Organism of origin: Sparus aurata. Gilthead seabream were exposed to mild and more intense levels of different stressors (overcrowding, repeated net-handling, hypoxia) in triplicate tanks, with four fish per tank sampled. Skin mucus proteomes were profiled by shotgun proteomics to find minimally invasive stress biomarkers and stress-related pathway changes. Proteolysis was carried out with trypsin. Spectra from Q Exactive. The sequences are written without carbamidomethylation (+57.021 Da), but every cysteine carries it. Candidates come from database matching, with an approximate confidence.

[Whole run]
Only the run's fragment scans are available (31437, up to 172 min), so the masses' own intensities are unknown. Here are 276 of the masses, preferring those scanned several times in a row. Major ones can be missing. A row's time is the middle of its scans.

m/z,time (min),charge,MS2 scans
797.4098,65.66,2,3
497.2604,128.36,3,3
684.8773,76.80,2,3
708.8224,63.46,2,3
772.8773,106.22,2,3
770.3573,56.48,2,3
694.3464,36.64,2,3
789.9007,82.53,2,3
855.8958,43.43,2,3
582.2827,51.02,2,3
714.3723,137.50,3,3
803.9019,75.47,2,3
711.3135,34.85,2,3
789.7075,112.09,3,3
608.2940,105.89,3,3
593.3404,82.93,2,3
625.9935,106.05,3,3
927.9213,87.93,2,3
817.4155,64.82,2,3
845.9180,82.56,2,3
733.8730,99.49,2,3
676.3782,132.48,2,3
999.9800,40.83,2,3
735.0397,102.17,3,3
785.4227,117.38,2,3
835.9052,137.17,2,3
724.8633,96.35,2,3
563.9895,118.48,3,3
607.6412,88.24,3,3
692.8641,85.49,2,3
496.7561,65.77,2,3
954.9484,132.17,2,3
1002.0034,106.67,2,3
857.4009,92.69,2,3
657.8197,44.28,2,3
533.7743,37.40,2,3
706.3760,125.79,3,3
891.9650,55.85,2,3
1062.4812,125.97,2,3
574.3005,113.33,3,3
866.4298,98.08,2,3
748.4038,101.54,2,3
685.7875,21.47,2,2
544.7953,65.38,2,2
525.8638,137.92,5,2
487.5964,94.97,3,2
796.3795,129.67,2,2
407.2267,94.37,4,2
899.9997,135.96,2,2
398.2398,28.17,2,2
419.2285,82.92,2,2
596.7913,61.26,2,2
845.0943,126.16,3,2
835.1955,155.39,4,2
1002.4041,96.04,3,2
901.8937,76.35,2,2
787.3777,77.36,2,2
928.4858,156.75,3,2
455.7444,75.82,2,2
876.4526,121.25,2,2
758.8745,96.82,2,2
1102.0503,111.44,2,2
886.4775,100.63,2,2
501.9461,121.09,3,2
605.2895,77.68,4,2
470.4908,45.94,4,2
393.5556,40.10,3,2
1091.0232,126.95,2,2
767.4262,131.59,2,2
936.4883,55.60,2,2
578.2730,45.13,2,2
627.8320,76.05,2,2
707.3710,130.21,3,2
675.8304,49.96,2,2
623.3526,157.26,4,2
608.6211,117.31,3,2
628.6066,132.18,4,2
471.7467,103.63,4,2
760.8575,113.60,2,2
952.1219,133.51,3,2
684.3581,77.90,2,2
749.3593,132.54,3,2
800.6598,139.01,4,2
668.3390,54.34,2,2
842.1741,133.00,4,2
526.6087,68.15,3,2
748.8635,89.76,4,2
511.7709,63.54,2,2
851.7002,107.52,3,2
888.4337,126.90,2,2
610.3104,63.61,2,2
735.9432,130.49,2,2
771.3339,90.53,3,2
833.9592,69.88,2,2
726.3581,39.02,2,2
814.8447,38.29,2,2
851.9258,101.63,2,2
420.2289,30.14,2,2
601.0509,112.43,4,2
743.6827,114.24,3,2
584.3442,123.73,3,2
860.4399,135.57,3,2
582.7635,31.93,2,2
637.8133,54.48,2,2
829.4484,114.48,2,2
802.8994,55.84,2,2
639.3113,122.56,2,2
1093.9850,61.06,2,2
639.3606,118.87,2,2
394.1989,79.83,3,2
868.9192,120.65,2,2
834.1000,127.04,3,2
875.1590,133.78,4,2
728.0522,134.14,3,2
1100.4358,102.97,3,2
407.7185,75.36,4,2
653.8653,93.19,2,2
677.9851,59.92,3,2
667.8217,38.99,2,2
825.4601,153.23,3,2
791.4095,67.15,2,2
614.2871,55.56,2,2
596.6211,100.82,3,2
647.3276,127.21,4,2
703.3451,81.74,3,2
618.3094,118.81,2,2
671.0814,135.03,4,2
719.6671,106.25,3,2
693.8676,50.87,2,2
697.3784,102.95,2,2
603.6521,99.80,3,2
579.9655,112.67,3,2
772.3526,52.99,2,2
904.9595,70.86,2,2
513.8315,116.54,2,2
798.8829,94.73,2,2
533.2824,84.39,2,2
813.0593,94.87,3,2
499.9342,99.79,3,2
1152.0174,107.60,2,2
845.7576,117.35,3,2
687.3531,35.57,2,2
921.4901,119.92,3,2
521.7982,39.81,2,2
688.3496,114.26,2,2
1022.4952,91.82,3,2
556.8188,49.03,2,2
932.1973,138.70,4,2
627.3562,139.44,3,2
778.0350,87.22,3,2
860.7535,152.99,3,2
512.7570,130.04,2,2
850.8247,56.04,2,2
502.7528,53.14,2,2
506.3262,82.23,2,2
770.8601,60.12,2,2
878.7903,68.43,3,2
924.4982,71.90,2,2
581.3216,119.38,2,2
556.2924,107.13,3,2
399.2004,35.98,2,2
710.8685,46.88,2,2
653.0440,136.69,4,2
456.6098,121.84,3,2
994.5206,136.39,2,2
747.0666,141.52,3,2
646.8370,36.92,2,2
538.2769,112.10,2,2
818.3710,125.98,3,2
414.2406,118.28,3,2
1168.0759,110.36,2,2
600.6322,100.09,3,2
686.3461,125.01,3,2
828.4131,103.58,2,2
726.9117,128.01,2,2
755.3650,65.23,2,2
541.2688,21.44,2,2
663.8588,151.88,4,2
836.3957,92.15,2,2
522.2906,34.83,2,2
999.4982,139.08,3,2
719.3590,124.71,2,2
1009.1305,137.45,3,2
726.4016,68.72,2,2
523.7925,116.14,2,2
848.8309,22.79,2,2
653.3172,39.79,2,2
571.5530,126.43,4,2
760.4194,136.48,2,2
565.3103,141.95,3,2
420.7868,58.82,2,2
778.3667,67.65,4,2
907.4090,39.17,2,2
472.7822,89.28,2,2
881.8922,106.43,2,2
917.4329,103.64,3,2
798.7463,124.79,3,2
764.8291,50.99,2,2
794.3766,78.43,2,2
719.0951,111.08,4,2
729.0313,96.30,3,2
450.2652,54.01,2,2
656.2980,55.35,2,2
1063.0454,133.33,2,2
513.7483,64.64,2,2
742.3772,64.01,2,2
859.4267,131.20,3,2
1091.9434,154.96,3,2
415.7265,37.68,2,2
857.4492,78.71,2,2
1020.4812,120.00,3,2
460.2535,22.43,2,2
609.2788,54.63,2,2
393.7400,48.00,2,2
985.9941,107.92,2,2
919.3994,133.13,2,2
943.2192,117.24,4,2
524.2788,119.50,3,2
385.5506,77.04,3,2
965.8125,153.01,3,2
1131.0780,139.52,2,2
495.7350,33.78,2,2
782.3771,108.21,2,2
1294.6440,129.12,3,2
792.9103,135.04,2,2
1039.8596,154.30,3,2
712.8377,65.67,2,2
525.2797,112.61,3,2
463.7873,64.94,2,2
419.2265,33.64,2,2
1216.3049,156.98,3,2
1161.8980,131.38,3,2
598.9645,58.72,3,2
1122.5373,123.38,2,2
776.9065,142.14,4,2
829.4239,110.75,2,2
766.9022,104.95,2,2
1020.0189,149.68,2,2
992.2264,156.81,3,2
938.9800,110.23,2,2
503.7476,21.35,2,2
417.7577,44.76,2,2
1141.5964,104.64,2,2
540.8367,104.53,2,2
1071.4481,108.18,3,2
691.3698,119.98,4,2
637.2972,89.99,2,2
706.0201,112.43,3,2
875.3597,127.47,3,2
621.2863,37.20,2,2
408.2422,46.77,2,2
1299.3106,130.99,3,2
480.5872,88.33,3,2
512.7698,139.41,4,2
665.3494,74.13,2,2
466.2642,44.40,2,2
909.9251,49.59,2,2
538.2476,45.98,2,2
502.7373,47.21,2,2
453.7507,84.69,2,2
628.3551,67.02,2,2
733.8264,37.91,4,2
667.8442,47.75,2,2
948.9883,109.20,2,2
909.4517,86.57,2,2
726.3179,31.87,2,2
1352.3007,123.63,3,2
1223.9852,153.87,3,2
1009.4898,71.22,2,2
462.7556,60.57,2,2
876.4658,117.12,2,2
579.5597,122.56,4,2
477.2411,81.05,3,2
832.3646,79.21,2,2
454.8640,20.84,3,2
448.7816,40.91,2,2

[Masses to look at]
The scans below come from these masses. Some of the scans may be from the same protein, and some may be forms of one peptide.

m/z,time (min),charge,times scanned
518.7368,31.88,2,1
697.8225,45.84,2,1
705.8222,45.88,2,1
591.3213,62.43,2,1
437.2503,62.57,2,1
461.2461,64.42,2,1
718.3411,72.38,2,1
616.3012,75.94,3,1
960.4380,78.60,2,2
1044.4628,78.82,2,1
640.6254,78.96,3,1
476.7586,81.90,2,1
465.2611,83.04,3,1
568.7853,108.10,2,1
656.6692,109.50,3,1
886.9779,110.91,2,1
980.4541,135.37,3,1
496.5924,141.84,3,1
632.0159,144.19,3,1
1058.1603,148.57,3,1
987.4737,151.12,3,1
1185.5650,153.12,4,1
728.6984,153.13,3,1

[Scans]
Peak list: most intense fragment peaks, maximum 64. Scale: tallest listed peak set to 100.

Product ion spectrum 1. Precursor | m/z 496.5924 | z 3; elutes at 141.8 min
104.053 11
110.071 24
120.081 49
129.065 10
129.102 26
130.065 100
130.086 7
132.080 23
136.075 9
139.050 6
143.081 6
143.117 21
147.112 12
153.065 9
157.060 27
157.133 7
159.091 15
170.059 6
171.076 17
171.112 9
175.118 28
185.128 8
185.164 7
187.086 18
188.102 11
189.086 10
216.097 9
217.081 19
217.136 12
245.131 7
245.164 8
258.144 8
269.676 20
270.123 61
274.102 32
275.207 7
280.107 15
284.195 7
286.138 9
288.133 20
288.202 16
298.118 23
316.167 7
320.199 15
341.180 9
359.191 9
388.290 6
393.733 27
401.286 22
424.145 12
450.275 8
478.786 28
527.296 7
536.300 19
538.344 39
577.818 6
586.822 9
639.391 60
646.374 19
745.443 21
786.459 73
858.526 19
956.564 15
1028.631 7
Peak labels:
y_1 175.118
y_2 288.202
y_3 401.286
y_4 538.344
y_4++ 269.676
y_5 639.391
y_5++ 320.199
y_6 786.459
y_6++ 393.733
y_7++ 450.275
y_8 956.564
y_8++ 478.786
y_9++ 536.300
y_10++ 586.822
y_9-H2O++ 527.296
y_10-H2O++ 577.818
b_2-H2O 298.118
a_2 288.133
int(GL-CO) 143.117
int(GL) 171.112
int(TD-CO) 189.086
int(TD) 217.081
int(TDG) 274.102
int(DGL) 286.138
immonium H 110.071
immonium F 120.081
immonium W 159.091
Putative peptide: EWTDGLFTHILR
Assignment confidence: 99%
Source protein: Cytoplasmic dynein 1 heavy chain 1 (DYNC1H1, A0A671V6I0)

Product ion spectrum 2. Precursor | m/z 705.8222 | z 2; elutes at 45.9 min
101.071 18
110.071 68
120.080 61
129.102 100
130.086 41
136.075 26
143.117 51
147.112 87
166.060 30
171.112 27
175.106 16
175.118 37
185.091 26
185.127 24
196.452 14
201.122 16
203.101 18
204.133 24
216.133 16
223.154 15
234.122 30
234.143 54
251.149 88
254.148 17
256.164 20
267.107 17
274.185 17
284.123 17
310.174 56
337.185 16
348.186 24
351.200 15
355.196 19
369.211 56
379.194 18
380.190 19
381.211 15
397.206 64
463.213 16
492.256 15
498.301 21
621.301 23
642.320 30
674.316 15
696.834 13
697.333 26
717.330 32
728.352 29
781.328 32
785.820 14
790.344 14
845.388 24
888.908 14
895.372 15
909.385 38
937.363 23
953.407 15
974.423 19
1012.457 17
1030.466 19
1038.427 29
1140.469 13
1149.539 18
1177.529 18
Peak labels:
y_1 175.118
y_2 274.185
y_4 492.256
y_5 621.301
y_6 781.328
y_7 909.385
y_8 1038.427
b_2 171.112
y_6-CH4SO 717.330
y_7-CH4SO 845.388
b_3-H2O 254.148
b_4-H2O 355.196
a_2 143.117
immonium Q 101.071
Putative peptide: GLTTEQCEAM(+15.99)VR
Assignment confidence: 99%
Source protein: Cytoplasmic dynein 1 heavy chain 1 (DYNC1H1, A0A671V6I0)

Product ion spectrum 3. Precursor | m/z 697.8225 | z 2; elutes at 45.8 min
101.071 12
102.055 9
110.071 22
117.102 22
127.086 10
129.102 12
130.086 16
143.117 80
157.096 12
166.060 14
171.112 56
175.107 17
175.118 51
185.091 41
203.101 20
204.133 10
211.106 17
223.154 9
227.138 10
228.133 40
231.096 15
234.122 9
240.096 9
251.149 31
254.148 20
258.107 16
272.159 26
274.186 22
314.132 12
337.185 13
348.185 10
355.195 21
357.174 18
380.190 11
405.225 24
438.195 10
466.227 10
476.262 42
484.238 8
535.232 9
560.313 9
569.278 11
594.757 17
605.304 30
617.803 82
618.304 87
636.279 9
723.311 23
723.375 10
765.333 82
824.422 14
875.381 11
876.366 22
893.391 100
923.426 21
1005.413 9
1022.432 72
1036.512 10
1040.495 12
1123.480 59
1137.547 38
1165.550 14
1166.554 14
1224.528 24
Compared with scan 2, the neutral mass is about 16.00 Da lighter. Recurring here: that scan's b_2, y_1 and y_2. Moved by the same mass: that scan's y_4 to 476.262, y_5 to 605.304, y_6 to 765.333, y_7 to 893.391, y_8 to 1022.432.
Peak labels:
y_1 175.118
y_2 274.186
y_3 405.225
y_4 476.262
y_5 605.304
y_6 765.333
y_7 893.391
y_8 1022.432
y_9 1123.480
y_10 1224.528
b_2 171.112
b_3 272.159
y_7-H2O 875.381
y_7-NH3 876.366
y_7-H2O++ 438.195
y_8-NH3 1005.413
b_3-H2O 254.148
b_4-H2O 355.195
b_5-H2O 484.238
a_2 143.117
int(TT-CO) 175.107
int(TT-H2O) 185.091
int(TT) 203.101
int(TE) 231.096
int(EQ-H2O) 240.096
int(EQ) 258.107
immonium Q 101.071
immonium E 102.055
Putative peptide: GLTTEQCEAMVR
Assignment confidence: 99%
Source protein: Cytoplasmic dynein 1 heavy chain 1 (DYNC1H1, A0A671V6I0)
Apparently also in the isolation window: TGPPSETYASLNR, 2+, precursor 696.84. Ions: y_5 560.313, y_6 723.375, y_7 824.422, y_9 1040.495, y_10 1137.547

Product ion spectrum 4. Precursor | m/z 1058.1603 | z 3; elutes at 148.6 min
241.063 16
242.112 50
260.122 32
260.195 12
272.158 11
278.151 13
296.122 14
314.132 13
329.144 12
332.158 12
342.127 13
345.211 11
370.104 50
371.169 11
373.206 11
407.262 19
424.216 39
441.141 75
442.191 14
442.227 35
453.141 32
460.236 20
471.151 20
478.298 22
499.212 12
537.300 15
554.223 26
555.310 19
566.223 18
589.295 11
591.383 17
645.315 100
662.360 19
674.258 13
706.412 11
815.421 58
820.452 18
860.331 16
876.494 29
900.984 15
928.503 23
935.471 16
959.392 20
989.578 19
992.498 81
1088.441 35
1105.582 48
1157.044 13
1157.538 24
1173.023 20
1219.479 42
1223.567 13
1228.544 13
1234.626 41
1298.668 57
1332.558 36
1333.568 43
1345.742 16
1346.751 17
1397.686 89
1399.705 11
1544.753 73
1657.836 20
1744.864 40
Peak labels:
y_6 645.315
y_8 815.421
y_9 928.503
y_12 1298.668
y_13 1399.705
b_5 674.258
b_6 860.331
b_7 959.392
b_8 1088.441
b_9 1219.479
b_10 1332.558
int(PDT-H2O) 296.122
int(PDT) 314.132
int(PSW) 371.169
int(PDTQ) 442.191
int(PSNAE) 499.212
b_10 isotope 1333.568
Putative peptide: EEFMHWVEMLPDTQTPSWLGLPSNAEK
Assignment confidence: 90%
Source protein: Cytoplasmic dynein 1 heavy chain 1 (DYNC1H1, A0A671V6I0)
Apparently also in the isolation window: STAISLFYELGDNDLAFIK, 2+, precursor 1059.04. Ions: b_3 260.122, y_2 260.195, b_4 373.206, y_3 407.262, b_5 460.236, y_4 478.298, y_5 591.383, y_6 706.412, y_7 820.452, y_8 935.471, y_9 992.498, y_10 1105.582, y_11 1234.626, y_12 1397.686, y_13 1544.753, y_14 1657.836, y_15 1744.864

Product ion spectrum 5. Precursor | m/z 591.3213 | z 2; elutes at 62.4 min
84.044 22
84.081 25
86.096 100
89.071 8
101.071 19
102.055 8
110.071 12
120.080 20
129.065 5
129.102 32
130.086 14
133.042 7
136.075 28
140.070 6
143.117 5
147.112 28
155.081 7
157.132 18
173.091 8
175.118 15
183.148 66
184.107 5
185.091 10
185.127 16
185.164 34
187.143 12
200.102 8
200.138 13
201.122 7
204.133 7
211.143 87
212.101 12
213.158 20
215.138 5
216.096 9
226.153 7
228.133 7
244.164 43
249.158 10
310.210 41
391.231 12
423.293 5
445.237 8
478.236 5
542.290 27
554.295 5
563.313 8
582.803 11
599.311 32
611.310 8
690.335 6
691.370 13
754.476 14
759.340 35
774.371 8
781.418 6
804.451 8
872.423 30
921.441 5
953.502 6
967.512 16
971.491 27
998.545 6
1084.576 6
Peak labels:
y_1 147.112
y_2 204.133
y_5 445.237
y_6 542.290
y_7 599.311
y_8 759.340
y_9 872.423
y_10 971.491
y_11 1084.576
b_2 211.143
b_3 310.210
b_4 423.293
y_1-H2O 129.102
y_1-NH3 130.086
a_2 183.148
precursor-NH3++ 582.803
int(GP) 155.081
int(LV-CO) 185.164
int(LV) 213.158
immonium K-NH3 84.081
immonium L/I 86.096
immonium C(cam) 133.042
Putative peptide: PLVLCGPPGSGK
Assignment confidence: 99%
Source protein: Cytoplasmic dynein 1 heavy chain 1 (DYNC1H1, A0A671V6I0)

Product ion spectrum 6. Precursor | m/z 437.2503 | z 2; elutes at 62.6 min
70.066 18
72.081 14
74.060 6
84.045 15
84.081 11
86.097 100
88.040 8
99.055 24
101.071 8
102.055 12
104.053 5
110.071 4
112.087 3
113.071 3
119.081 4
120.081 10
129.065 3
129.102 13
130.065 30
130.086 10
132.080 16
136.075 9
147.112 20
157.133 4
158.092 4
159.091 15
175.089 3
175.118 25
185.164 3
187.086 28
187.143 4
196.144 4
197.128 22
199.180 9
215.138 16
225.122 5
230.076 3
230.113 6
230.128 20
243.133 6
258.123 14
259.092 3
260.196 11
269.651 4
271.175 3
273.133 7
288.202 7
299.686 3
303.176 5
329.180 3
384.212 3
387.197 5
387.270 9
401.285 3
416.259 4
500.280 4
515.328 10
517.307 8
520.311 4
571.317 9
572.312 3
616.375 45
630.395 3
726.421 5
Peak labels:
y_1 175.118
y_2 288.202
y_3 387.270
y_4 515.328
y_5 616.375
b_2 258.123
y_1-NH3 158.092
y_2-NH3 271.175
y_5-H2O++ 299.686
a_2 230.128
int(TQV) 329.180
immonium V 72.081
immonium T 74.060
immonium Q-NH3 84.045
immonium L/I 86.097
immonium Q 101.071
immonium R-NH3 112.087
immonium W 159.091
Putative peptide: AWTQVLR
Assignment confidence: 98%
Source protein: Cytoplasmic dynein 1 heavy chain 1 (DYNC1H1, A0A671V6I0)

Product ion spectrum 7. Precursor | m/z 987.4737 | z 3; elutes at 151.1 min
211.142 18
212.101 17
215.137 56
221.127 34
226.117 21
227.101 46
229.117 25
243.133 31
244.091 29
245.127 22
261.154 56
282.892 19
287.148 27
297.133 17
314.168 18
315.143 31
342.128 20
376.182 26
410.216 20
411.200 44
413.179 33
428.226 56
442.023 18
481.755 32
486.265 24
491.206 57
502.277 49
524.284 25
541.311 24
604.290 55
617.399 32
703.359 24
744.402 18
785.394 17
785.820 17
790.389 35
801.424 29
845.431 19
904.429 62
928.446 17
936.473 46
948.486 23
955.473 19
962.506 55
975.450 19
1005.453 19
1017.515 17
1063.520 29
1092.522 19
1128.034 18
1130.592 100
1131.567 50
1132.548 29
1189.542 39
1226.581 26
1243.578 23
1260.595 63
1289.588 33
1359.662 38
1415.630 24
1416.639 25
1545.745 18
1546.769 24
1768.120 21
Peak labels:
y_2 261.154
y_3 376.182
y_4 491.206
y_5 604.290
y_6 703.359
y_7 790.389
y_8 904.429
y_9 1017.515
y_10 1131.567
y_11 1260.595
y_12 1359.662
y_13 1545.745
b_2 315.143
b_3 428.226
b_4 541.311
b_8 975.450
b_10 1189.542
b_12 1415.630
y_11-NH3 1243.578
b_2-H2O 297.133
b_3-H2O 410.216
b_3-NH3 411.200
b_4-NH3 524.284
b_6-H2O 785.394
a_2 287.148
int(PE) 227.101
int(VE) 229.117
int(EN) 244.091
int(DPE) 342.128
int(PEW) 413.179
b_12 isotope 1416.639
Putative peptide: QWIIFDGDVDPEWVENLNSVLDDNK
Assignment confidence: 99%
Source protein: Cytoplasmic dynein 1 heavy chain 1 (DYNC1H1, A0A671V6I0)

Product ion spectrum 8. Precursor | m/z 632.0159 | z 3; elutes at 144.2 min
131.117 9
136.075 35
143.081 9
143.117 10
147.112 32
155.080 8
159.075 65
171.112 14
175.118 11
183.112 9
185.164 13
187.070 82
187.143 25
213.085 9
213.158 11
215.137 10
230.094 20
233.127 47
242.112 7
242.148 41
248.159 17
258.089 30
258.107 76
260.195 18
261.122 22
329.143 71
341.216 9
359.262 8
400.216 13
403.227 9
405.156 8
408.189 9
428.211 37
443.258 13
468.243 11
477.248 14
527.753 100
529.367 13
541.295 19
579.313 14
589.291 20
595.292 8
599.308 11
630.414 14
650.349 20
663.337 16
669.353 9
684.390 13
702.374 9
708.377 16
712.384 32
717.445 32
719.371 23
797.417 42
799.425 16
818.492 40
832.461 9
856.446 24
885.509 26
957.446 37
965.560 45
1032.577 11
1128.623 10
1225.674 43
Peak labels:
y_1 147.112
y_2 260.195
y_3 359.262
y_5 529.367
y_6 630.414
y_7 717.445
y_8 818.492
y_9 965.560
y_10 1128.623
y_11 1225.674
b_2 187.070
b_3 258.107
b_4 329.143
b_5 428.211
b_6 541.295
b_7 669.353
a_2 159.075
a_5 400.216
int(AA) 143.081
int(AV-CO) 143.117
int(AV) 171.112
int(VL-CO) 185.164
int(VL) 213.158
int(PY-CO) 233.127
int(LQ) 242.148
int(PY) 261.122
int(VLQ) 341.216
int(PYF) 408.189
immonium Y 136.075
Putative peptide: DAAAVLQPYFTSTGLVIK
Assignment confidence: 99%
Source protein: Cytoplasmic dynein 1 heavy chain 1 (DYNC1H1, A0A671V6I0)

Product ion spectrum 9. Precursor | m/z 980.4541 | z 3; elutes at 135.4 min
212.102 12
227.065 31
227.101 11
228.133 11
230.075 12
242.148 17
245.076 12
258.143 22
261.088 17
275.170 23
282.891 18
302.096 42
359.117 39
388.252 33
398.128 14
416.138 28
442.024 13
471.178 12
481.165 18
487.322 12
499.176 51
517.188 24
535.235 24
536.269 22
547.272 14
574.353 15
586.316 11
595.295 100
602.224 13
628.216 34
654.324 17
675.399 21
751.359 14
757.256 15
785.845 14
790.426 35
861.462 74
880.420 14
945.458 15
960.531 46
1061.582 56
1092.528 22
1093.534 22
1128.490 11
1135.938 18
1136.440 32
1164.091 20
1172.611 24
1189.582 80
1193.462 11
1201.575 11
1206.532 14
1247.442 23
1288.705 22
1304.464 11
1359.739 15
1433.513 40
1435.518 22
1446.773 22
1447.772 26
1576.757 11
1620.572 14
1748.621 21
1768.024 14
Peak labels:
y_2 275.170
y_3 388.252
y_4 487.322
y_5 574.353
y_6 675.399
y_7 790.426
y_8 861.462
y_9 960.531
y_10 1061.582
y_12 1288.705
y_13 1359.739
y_14 1446.773
b_2 245.076
b_3 302.096
b_4 359.117
b_5 416.138
b_6 517.188
y_2-NH3 258.143
y_11-NH3 1172.611
y_11-H2O++ 586.316
b_2-H2O 227.065
b_5-H2O 398.128
b_6-H2O 499.176
b_7-H2O 628.216
b_8-H2O 757.256
b_13-H2O 1247.442
int(VQ) 228.133
int(DGG) 230.075
int(LQ) 242.148
int(ME) 261.088
y_14 isotope 1447.772
Putative peptide: (+42.01)-SDGGGTEENSGTMEVSAVQTVADTSVLQK
Assignment confidence: 99%
Source protein: Cytoplasmic dynein 1 heavy chain 1 (DYNC1H1, A0A671V6I0)

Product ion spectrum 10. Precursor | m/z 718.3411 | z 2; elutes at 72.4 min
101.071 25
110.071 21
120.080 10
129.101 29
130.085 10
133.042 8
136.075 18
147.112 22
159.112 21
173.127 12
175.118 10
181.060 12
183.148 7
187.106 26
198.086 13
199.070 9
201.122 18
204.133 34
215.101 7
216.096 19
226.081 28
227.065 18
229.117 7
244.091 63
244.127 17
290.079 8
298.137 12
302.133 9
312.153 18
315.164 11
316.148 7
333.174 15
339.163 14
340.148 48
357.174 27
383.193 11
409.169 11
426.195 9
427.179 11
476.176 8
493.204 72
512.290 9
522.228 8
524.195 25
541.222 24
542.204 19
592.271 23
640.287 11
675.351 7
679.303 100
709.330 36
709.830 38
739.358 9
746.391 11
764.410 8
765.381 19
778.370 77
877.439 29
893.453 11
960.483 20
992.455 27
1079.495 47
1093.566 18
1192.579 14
Peak labels:
y_1 147.112
y_2 204.133
y_3 333.174
y_4 493.204
y_5 592.271
y_6 679.303
y_7 778.370
y_8 877.439
y_9 992.455
y_10 1079.495
y_11 1192.579
b_2 244.091
b_3 357.174
y_1-H2O 129.101
y_1-NH3 130.085
y_2-NH3 187.106
y_3-H2O 315.164
y_3-NH3 316.148
y_4-NH3 476.176
b_2-H2O 226.081
b_2-NH3 227.065
b_3-H2O 339.163
b_3-NH3 340.148
b_4-H2O 426.195
b_4-NH3 427.179
b_5-H2O 541.222
b_5-NH3 542.204
b_6-H2O 640.287
b_7-H2O 739.358
a_1 101.071
a_2 216.096
precursor-H2O++ 709.330
int(LS-CO) 173.127
int(LS) 201.122
int(DV) 215.101
int(DL) 229.117
int(CE) 290.079
int(SDV) 302.133
immonium C(cam) 133.042
precursor-H2O++ isotope 709.830
Putative peptide: QDLSDVVSVCEGK
Assignment confidence: 99%
Source protein: Cytoplasmic dynein 1 heavy chain 1 (DYNC1H1, A0A671V6I0)

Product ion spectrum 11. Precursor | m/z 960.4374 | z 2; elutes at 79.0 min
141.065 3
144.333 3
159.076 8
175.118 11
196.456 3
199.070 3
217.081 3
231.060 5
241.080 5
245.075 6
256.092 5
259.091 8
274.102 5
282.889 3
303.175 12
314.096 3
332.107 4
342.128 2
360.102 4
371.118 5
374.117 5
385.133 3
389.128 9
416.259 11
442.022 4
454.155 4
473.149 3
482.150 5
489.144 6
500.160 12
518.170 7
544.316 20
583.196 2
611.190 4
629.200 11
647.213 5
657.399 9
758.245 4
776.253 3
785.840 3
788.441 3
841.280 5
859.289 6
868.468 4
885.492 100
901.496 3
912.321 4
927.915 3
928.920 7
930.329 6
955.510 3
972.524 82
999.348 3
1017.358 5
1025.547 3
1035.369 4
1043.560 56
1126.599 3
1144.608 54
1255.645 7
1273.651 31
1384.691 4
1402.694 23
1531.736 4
Peak labels:
y_1 175.118
y_2 303.175
y_3 416.259
y_4 544.316
y_5 657.399
y_6 788.441
y_7 885.492
y_8 972.524
y_9 1043.560
y_10 1144.608
y_11 1273.651
y_12 1402.694
y_13 1531.736
b_2 159.076
b_3 274.102
b_4 389.128
b_5 518.170
b_6 647.213
b_7 776.253
b_10 1035.369
y_7-NH3 868.468
y_9-H2O 1025.547
y_10-H2O 1126.599
y_11-H2O 1255.645
y_12-H2O 1384.691
b_2-H2O 141.065
b_3-H2O 256.092
b_4-H2O 371.118
b_5-H2O 500.160
b_6-H2O 629.200
b_7-H2O 758.245
b_8-H2O 859.289
b_9-H2O 930.329
b_10-H2O 1017.358
int(TD-H2O) 199.070
int(TD) 217.081
int(DD) 231.060
int(EE-H2O) 241.080
int(DE) 245.075
int(EE) 259.091
int(TDD-H2O) 314.096
int(TDD) 332.107
int(DDE) 360.102
int(DEE) 374.117
int(DDEE) 489.144
Putative peptide: GTDDEEETASPMLQIQR
Assignment confidence: 99%
Source protein: Cytoplasmic dynein 1 heavy chain 1 (DYNC1H1, A0A671V6I0)

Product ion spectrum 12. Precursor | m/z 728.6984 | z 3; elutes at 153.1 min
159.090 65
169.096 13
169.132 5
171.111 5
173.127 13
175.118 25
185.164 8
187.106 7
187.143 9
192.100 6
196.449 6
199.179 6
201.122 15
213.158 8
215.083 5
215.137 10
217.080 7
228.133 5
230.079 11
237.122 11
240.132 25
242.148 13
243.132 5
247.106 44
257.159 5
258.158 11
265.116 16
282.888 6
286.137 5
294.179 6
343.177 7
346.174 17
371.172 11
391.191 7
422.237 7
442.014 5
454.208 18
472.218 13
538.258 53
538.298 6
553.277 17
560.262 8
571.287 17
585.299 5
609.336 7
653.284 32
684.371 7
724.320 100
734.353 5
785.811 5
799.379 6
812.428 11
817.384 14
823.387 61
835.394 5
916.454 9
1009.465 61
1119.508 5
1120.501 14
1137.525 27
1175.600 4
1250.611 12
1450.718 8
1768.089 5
Peak labels:
y_1 175.118
y_3 391.191
y_4 538.258
y_5 653.284
y_6 724.320
y_7 823.387
y_8 1009.465
y_9 1137.525
y_10 1250.611
y_12 1450.718
b_2 265.116
b_7 734.353
b_8 835.394
b_11 1175.600
y_9-H2O 1119.508
y_9-NH3 1120.501
y_9-H2O++ 560.262
b_2-H2O 247.106
b_3-H2O 346.174
b_6-H2O 585.299
b_8-H2O 817.384
b_9-H2O 916.454
a_2 237.122
int(PA) 169.096
int(VA) 171.111
int(TV-CO) 173.127
int(VI-CO) 185.164
int(TV) 201.122
int(VI) 213.158
int(SE) 217.080
int(PAA) 240.132
int(IQ) 242.148
int(VAD) 286.137
int(PAAM) 371.172
int(WVAD) 472.218
int(PAAMTV) 571.287
immonium W 159.090
Putative peptide: YTVPAAMTVIQWVADFSER
Assignment confidence: 99%
Source protein: Cytoplasmic dynein 1 heavy chain 1 (DYNC1H1, A0A671V6I0)

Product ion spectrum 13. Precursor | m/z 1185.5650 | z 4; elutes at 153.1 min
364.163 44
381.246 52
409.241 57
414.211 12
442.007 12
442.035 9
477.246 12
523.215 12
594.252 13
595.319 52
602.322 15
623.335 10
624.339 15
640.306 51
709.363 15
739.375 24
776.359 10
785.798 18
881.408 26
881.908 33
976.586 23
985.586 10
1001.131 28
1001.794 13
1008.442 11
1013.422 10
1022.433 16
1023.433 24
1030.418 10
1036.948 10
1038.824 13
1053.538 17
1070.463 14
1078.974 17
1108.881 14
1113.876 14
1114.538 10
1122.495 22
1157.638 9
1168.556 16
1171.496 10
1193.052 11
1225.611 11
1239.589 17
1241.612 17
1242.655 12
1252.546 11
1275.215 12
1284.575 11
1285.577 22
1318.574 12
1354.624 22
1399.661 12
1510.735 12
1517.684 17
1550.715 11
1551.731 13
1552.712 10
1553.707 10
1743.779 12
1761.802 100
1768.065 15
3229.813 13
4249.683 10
Peak labels: -
Putative peptide: no peptide assigned

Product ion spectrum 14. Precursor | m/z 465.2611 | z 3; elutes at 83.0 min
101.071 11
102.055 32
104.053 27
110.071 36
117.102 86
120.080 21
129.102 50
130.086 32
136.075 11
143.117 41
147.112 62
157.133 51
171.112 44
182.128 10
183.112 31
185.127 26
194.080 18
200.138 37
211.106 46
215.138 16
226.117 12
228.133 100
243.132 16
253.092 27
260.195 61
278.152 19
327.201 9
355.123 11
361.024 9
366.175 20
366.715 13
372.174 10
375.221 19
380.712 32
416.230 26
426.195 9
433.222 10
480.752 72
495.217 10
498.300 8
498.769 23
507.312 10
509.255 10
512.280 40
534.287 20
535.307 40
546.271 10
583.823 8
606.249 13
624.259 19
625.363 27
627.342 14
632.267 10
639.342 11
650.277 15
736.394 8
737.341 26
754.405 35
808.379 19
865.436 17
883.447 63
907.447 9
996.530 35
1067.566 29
Peak labels:
y_1 147.112
y_2 260.195
y_3 375.221
y_4 512.280
y_5 625.363
y_6 754.405
y_7 883.447
y_8 996.530
y_8++ 498.769
y_9 1067.566
y_9++ 534.287
y_10++ 583.823
b_2 228.133
b_3 327.201
y_1-H2O 129.102
y_1-NH3 130.086
y_6-H2O 736.394
y_7-H2O 865.436
y_7-H2O++ 433.222
y_11-NH3++ 639.342
b_2-NH3 211.106
a_2 200.138
int(VA-CO) 143.117
int(AL-CO) 157.133
int(VA) 171.112
int(AL) 185.127
int(LE-CO) 215.138
int(LE) 243.132
int(HD) 253.092
int(LHD) 366.175
int(LEE) 372.174
int(ELHD) 495.217
immonium Q 101.071
immonium E 102.055
immonium H 110.071
Putative peptide: VQVALEELHDLK
Assignment confidence: 99%
Source protein: Cytoplasmic dynein 1 heavy chain 1 (DYNC1H1, A0A671V6I0)

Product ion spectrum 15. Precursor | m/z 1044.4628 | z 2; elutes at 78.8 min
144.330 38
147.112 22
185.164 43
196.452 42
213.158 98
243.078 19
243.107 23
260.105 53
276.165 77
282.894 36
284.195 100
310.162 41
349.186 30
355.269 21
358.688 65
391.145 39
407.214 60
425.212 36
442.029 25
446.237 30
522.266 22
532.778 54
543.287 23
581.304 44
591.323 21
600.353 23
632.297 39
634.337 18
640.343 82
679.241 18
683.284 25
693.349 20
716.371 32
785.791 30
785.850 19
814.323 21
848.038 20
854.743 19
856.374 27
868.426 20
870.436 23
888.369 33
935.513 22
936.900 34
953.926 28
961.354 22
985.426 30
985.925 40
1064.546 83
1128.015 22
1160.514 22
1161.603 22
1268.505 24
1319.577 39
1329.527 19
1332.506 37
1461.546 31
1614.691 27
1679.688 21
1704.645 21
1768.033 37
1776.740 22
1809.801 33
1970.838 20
Peak labels:
y_1 147.112
y_5 634.337
b_2 260.105
b_3 391.145
b_2-NH3 243.078
Putative peptide: MQMLEDEDDLAYETEKK
Assignment confidence: 90%
Source protein: Cytoplasmic dynein 1 heavy chain 1 (DYNC1H1, A0A671V6I0)

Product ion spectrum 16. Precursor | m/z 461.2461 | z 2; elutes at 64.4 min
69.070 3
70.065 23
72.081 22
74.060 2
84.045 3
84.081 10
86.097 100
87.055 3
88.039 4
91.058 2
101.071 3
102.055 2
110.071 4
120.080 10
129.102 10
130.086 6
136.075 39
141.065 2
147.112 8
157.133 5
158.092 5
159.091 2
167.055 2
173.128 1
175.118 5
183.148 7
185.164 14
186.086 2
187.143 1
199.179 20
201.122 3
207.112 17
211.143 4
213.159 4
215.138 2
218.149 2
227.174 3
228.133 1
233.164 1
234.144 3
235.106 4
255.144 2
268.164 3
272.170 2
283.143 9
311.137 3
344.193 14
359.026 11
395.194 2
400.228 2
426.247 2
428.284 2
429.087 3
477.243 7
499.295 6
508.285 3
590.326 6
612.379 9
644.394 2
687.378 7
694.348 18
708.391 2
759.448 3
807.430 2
Peak labels:
y_1 147.112
y_2 234.144
y_4 477.243
y_5 590.326
y_6 687.378
y_6++ 344.193
b_2 235.106
y_1-H2O 129.102
y_1-NH3 130.086
a_2 207.112
int(PL-CO) 183.148
int(PL) 211.143
int(PLG) 268.164
immonium P 70.065
immonium K-NH3 84.081
immonium L/I 86.097
immonium Y 136.075
immonium W 159.091
Putative peptide: YAPLGWSK
Assignment confidence: 99%
Source protein: Cytoplasmic dynein 1 heavy chain 1 (DYNC1H1, A0A671V6I0)
Apparently also in the isolation window: YFIVQPR, 2+, precursor 461.76. Ions: y_1 175.118, y_2 272.170, b_2 311.137, y_3 400.228, y_4 499.295, y_5 612.379, y_6 759.448

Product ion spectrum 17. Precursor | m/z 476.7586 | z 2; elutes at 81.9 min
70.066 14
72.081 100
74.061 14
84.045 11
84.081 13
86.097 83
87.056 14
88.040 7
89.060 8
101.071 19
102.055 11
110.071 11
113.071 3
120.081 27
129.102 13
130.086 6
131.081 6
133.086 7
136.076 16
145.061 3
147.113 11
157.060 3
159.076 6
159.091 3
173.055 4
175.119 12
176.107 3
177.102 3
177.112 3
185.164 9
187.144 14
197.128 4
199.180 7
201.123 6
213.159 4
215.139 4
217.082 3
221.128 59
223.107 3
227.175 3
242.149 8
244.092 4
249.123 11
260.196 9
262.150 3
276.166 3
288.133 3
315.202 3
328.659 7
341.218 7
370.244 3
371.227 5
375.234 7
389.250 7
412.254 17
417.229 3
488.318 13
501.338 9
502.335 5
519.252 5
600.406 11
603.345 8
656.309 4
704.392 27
Peak labels:
y_1 175.119
y_2 262.150
y_3 375.234
y_4 488.318
y_5 603.345
y_6 704.392
b_2 249.123
y_7-H2O++ 417.229
a_1 74.061
a_2 221.128
immonium L/I 86.097
immonium D 88.040
immonium F 120.081
Putative peptide: TFTDILSR
Assignment confidence: 98%
Source protein: Cytoplasmic dynein 1 heavy chain 1 (DYNC1H1, A0A671V6I0)

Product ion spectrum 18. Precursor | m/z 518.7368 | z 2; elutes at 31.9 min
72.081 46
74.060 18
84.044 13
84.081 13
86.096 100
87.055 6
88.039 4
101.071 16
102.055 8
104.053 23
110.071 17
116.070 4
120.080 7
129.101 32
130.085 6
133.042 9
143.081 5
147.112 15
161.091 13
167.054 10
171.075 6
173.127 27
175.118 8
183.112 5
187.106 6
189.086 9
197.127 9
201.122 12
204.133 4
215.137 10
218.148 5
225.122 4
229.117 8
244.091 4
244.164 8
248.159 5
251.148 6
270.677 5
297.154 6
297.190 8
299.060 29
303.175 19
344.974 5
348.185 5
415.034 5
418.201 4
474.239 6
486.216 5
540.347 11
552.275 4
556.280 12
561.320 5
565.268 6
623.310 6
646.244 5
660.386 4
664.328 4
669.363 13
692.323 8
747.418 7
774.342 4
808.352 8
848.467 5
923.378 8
Peak labels:
y_1 175.118
y_2 303.175
y_3 418.201
y_4 565.268
y_6 808.352
y_7 923.378
b_2 229.117
a_2 201.122
immonium E-H2O 84.044
immonium L/I 86.096
immonium N 87.055
immonium D 88.039
immonium Q 101.071
immonium E 102.055
immonium F 120.080
Putative peptide: IDNEFDQR
Assignment confidence: 99%
Source protein: Cytoplasmic dynein 1 heavy chain 1 (DYNC1H1, A0A671V6I0)

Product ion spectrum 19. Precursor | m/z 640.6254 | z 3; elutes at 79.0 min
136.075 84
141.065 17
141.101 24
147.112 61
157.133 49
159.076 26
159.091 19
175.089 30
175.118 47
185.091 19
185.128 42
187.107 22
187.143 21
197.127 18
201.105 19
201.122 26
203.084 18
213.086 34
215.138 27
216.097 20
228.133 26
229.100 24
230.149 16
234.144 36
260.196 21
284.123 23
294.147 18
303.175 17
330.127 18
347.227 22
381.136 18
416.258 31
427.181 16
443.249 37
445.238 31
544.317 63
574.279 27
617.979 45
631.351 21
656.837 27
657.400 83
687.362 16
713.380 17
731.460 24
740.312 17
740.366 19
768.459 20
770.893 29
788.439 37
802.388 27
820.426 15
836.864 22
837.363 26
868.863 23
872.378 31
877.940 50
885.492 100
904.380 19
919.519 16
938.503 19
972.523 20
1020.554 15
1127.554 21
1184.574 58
Same neutral mass as scan 11, at another charge and at about the same time. Shared peaks include scan 11's y_1, y_2, y_3, y_4, y_5, y_6, y_7 and y_8.
Peak labels:
y_1 175.118
y_2 303.175
y_3 416.258
y_4 544.317
y_5 657.400
y_6 788.439
y_7 885.492
y_7++ 443.249
y_8 972.523
b_2 159.076
b_2-H2O 141.065
Putative peptide: GTDDEEETASPMLQIQR
Assignment confidence: 99%
Source protein: Cytoplasmic dynein 1 heavy chain 1 (DYNC1H1, A0A671V6I0)

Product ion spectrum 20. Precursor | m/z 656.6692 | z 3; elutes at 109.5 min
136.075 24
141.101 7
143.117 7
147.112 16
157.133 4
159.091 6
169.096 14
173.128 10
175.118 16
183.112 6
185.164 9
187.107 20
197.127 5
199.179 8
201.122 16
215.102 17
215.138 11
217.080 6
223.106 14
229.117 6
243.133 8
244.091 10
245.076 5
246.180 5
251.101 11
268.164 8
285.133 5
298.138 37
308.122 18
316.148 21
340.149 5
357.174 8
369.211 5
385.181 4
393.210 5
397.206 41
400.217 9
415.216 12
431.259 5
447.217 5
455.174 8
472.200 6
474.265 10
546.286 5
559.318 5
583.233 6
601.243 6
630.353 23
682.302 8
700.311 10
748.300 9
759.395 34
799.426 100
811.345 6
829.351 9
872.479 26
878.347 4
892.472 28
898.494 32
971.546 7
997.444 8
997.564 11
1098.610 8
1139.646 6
Peak labels:
y_1 147.112
y_2 246.180
y_4 431.259
y_5 559.318
y_6 630.353
y_7 759.395
y_8 872.479
y_9 971.546
y_11 1139.646
b_2 245.076
b_5 601.243
b_6 700.311
b_7 829.351
b_9 997.444
b_3-H2O 340.149
b_4-H2O 455.174
b_5-H2O 583.233
b_6-H2O 682.302
b_7-H2O 811.345
a_2 217.080
int(PAV) 268.164
int(EPA) 298.138
int(LDQ) 357.174
int(AQNA) 385.181
int(VEPA) 397.206
int(DLDQ) 472.200
Putative peptide: EDLDQVEPAVIEAQNAVK
Assignment confidence: 99%
Source protein: Cytoplasmic dynein 1 heavy chain 1 (DYNC1H1, A0A671V6I0)
Apparently also in the isolation window: DVTVVPIDIADR, 2+, precursor 656.86. Ions: y_1 175.118, b_2 215.102, b_3 316.148, b_4 415.216, y_4 474.265, y_7 799.426, y_8 898.494, y_9 997.564, y_10 1098.610

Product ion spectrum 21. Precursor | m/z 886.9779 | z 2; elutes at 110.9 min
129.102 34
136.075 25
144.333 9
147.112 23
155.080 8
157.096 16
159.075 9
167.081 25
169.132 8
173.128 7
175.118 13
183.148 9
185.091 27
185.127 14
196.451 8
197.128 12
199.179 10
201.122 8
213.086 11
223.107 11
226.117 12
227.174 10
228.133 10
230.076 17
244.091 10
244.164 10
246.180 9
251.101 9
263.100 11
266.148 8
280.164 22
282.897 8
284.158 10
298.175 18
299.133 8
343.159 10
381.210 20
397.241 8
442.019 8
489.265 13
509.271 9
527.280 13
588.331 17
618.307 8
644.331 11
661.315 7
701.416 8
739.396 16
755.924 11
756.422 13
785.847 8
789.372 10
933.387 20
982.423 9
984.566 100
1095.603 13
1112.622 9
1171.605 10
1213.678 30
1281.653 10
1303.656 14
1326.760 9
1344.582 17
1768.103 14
Peak labels:
y_1 147.112
y_2 246.180
y_4 489.265
y_5 588.331
y_6 701.416
y_9 984.566
y_10 1112.622
y_11 1213.678
y_12 1326.760
y_14++ 755.924
b_2 263.100
b_6 661.315
b_7 789.372
y_1-H2O 129.102
y_10-NH3 1095.603
int(PSV-H2O) 266.148
int(PSL-H2O) 280.164
int(PSV) 284.158
int(PSL) 298.175
int(VQD) 343.159
int(PSVI) 397.241
int(PSLTQ) 527.280
y_14++ isotope 756.422
Putative peptide: FDPSLTQPSVIVQDVK
Assignment confidence: 99%
Source protein: Haloacid dehalogenase-like hydrolase domain-containing 5 (HDHD5, A0A671U0D4)

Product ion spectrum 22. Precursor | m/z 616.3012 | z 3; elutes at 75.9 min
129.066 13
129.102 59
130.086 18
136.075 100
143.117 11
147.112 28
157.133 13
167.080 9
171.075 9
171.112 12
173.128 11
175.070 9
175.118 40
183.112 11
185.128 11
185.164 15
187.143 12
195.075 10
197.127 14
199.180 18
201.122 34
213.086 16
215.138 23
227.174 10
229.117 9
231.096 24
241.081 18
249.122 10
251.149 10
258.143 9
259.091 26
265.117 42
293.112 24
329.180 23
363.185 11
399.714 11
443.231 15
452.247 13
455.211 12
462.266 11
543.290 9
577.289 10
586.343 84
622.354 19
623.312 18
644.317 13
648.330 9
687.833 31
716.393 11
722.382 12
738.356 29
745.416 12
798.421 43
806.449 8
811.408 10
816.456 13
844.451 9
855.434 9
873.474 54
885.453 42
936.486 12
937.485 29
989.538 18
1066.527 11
Peak labels:
y_1 175.118
y_4 586.343
y_6 798.421
y_6++ 399.714
y_7 885.453
y_7++ 443.231
y_9++ 543.290
y_11++ 644.317
y_12++ 687.833
y_13++ 738.356
b_2 259.091
b_2-H2O 241.081
b_4-H2O 455.211
a_2 231.096
Putative peptide: EELTSSDSLSPDPWKR
Assignment confidence: 99%
Source protein: Afadin (AFDN, A0A671V565)

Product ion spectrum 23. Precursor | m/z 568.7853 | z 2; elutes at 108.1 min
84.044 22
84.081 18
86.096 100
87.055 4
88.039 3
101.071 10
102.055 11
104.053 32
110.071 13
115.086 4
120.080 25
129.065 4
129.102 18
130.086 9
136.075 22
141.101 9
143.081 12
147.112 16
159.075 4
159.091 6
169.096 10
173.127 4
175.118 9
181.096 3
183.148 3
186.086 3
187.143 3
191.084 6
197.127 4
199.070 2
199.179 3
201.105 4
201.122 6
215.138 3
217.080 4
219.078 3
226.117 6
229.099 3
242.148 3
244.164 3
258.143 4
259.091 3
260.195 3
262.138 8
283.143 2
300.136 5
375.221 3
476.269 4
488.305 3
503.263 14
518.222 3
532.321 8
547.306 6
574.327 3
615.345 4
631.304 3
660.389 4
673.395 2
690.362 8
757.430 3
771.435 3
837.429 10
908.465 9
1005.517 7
Peak labels:
y_1 147.112
y_2 262.138
y_3 375.221
y_4 488.305
y_6 690.362
y_7 837.429
y_8 908.465
y_9 1005.517
y_9++ 503.263
b_2 229.099
b_3 300.136
y_1-H2O 129.102
y_1-NH3 130.086
a_2 201.105
int(PA-CO) 141.101
int(PA) 169.096
int(PAFSD) 518.222
int(PAFSDL) 631.304
immonium K-NH3 84.081
immonium L/I 86.096
immonium D 88.039
immonium M 104.053
immonium F 120.080
Putative peptide: MPAFSDLIDK
Assignment confidence: 99%
Source protein: Cytoplasmic dynein 1 heavy chain 1 (DYNC1H1, A0A671V6I0)

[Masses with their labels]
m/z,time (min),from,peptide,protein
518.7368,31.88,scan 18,IDNEFDQR,DYNC1H1
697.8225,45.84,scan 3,GLTTEQCEAMVR,DYNC1H1
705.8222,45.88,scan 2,GLTTEQCEAM(+15.99)VR,DYNC1H1
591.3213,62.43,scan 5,PLVLCGPPGSGK,DYNC1H1
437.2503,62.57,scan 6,AWTQVLR,DYNC1H1
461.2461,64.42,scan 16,YAPLGWSK,DYNC1H1
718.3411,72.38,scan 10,QDLSDVVSVCEGK,DYNC1H1
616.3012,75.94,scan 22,EELTSSDSLSPDPWKR,AFDN
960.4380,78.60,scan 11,GTDDEEETASPMLQIQR,DYNC1H1
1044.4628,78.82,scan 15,MQMLEDEDDLAYETEKK,DYNC1H1
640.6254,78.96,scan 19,GTDDEEETASPMLQIQR,DYNC1H1
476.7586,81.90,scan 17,TFTDILSR,DYNC1H1
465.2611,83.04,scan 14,VQVALEELHDLK,DYNC1H1
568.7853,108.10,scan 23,MPAFSDLIDK,DYNC1H1
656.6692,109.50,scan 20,EDLDQVEPAVIEAQNAVK,DYNC1H1
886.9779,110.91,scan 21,FDPSLTQPSVIVQDVK,HDHD5
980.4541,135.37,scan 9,(+42.01)-SDGGGTEENSGTMEVSAVQTVADTSVLQK,DYNC1H1
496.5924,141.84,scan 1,EWTDGLFTHILR,DYNC1H1
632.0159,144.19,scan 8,DAAAVLQPYFTSTGLVIK,DYNC1H1
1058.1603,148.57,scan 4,EEFMHWVEMLPDTQTPSWLGLPSNAEK,DYNC1H1
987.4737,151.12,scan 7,QWIIFDGDVDPEWVENLNSVLDDNK,DYNC1H1
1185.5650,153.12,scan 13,unknown,-
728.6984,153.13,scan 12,YTVPAAMTVIQWVADFSER,DYNC1H1

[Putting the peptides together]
- Scans 1, 2, 3, 4, 5, 6, 7, 8, 9, 10, 11, 12, 14, 15, 16, 17, 18, 19, 20 and 23: 18 peptides of Cytoplasmic dynein 1 heavy chain 1 (DYNC1H1, A0A671V6I0). These scans cover residues 2-30, 871-878, 919-925, 1317-1328, 2271-2282, 2296-2320, 2397-2431, 2586-2597, 3276-3293, 3922-3933, 3937-3946, 4192-4199, 4252-4259, 4299-4325, 4342-4358, 4424-4436 and 4462-4480 of its 4640 residues.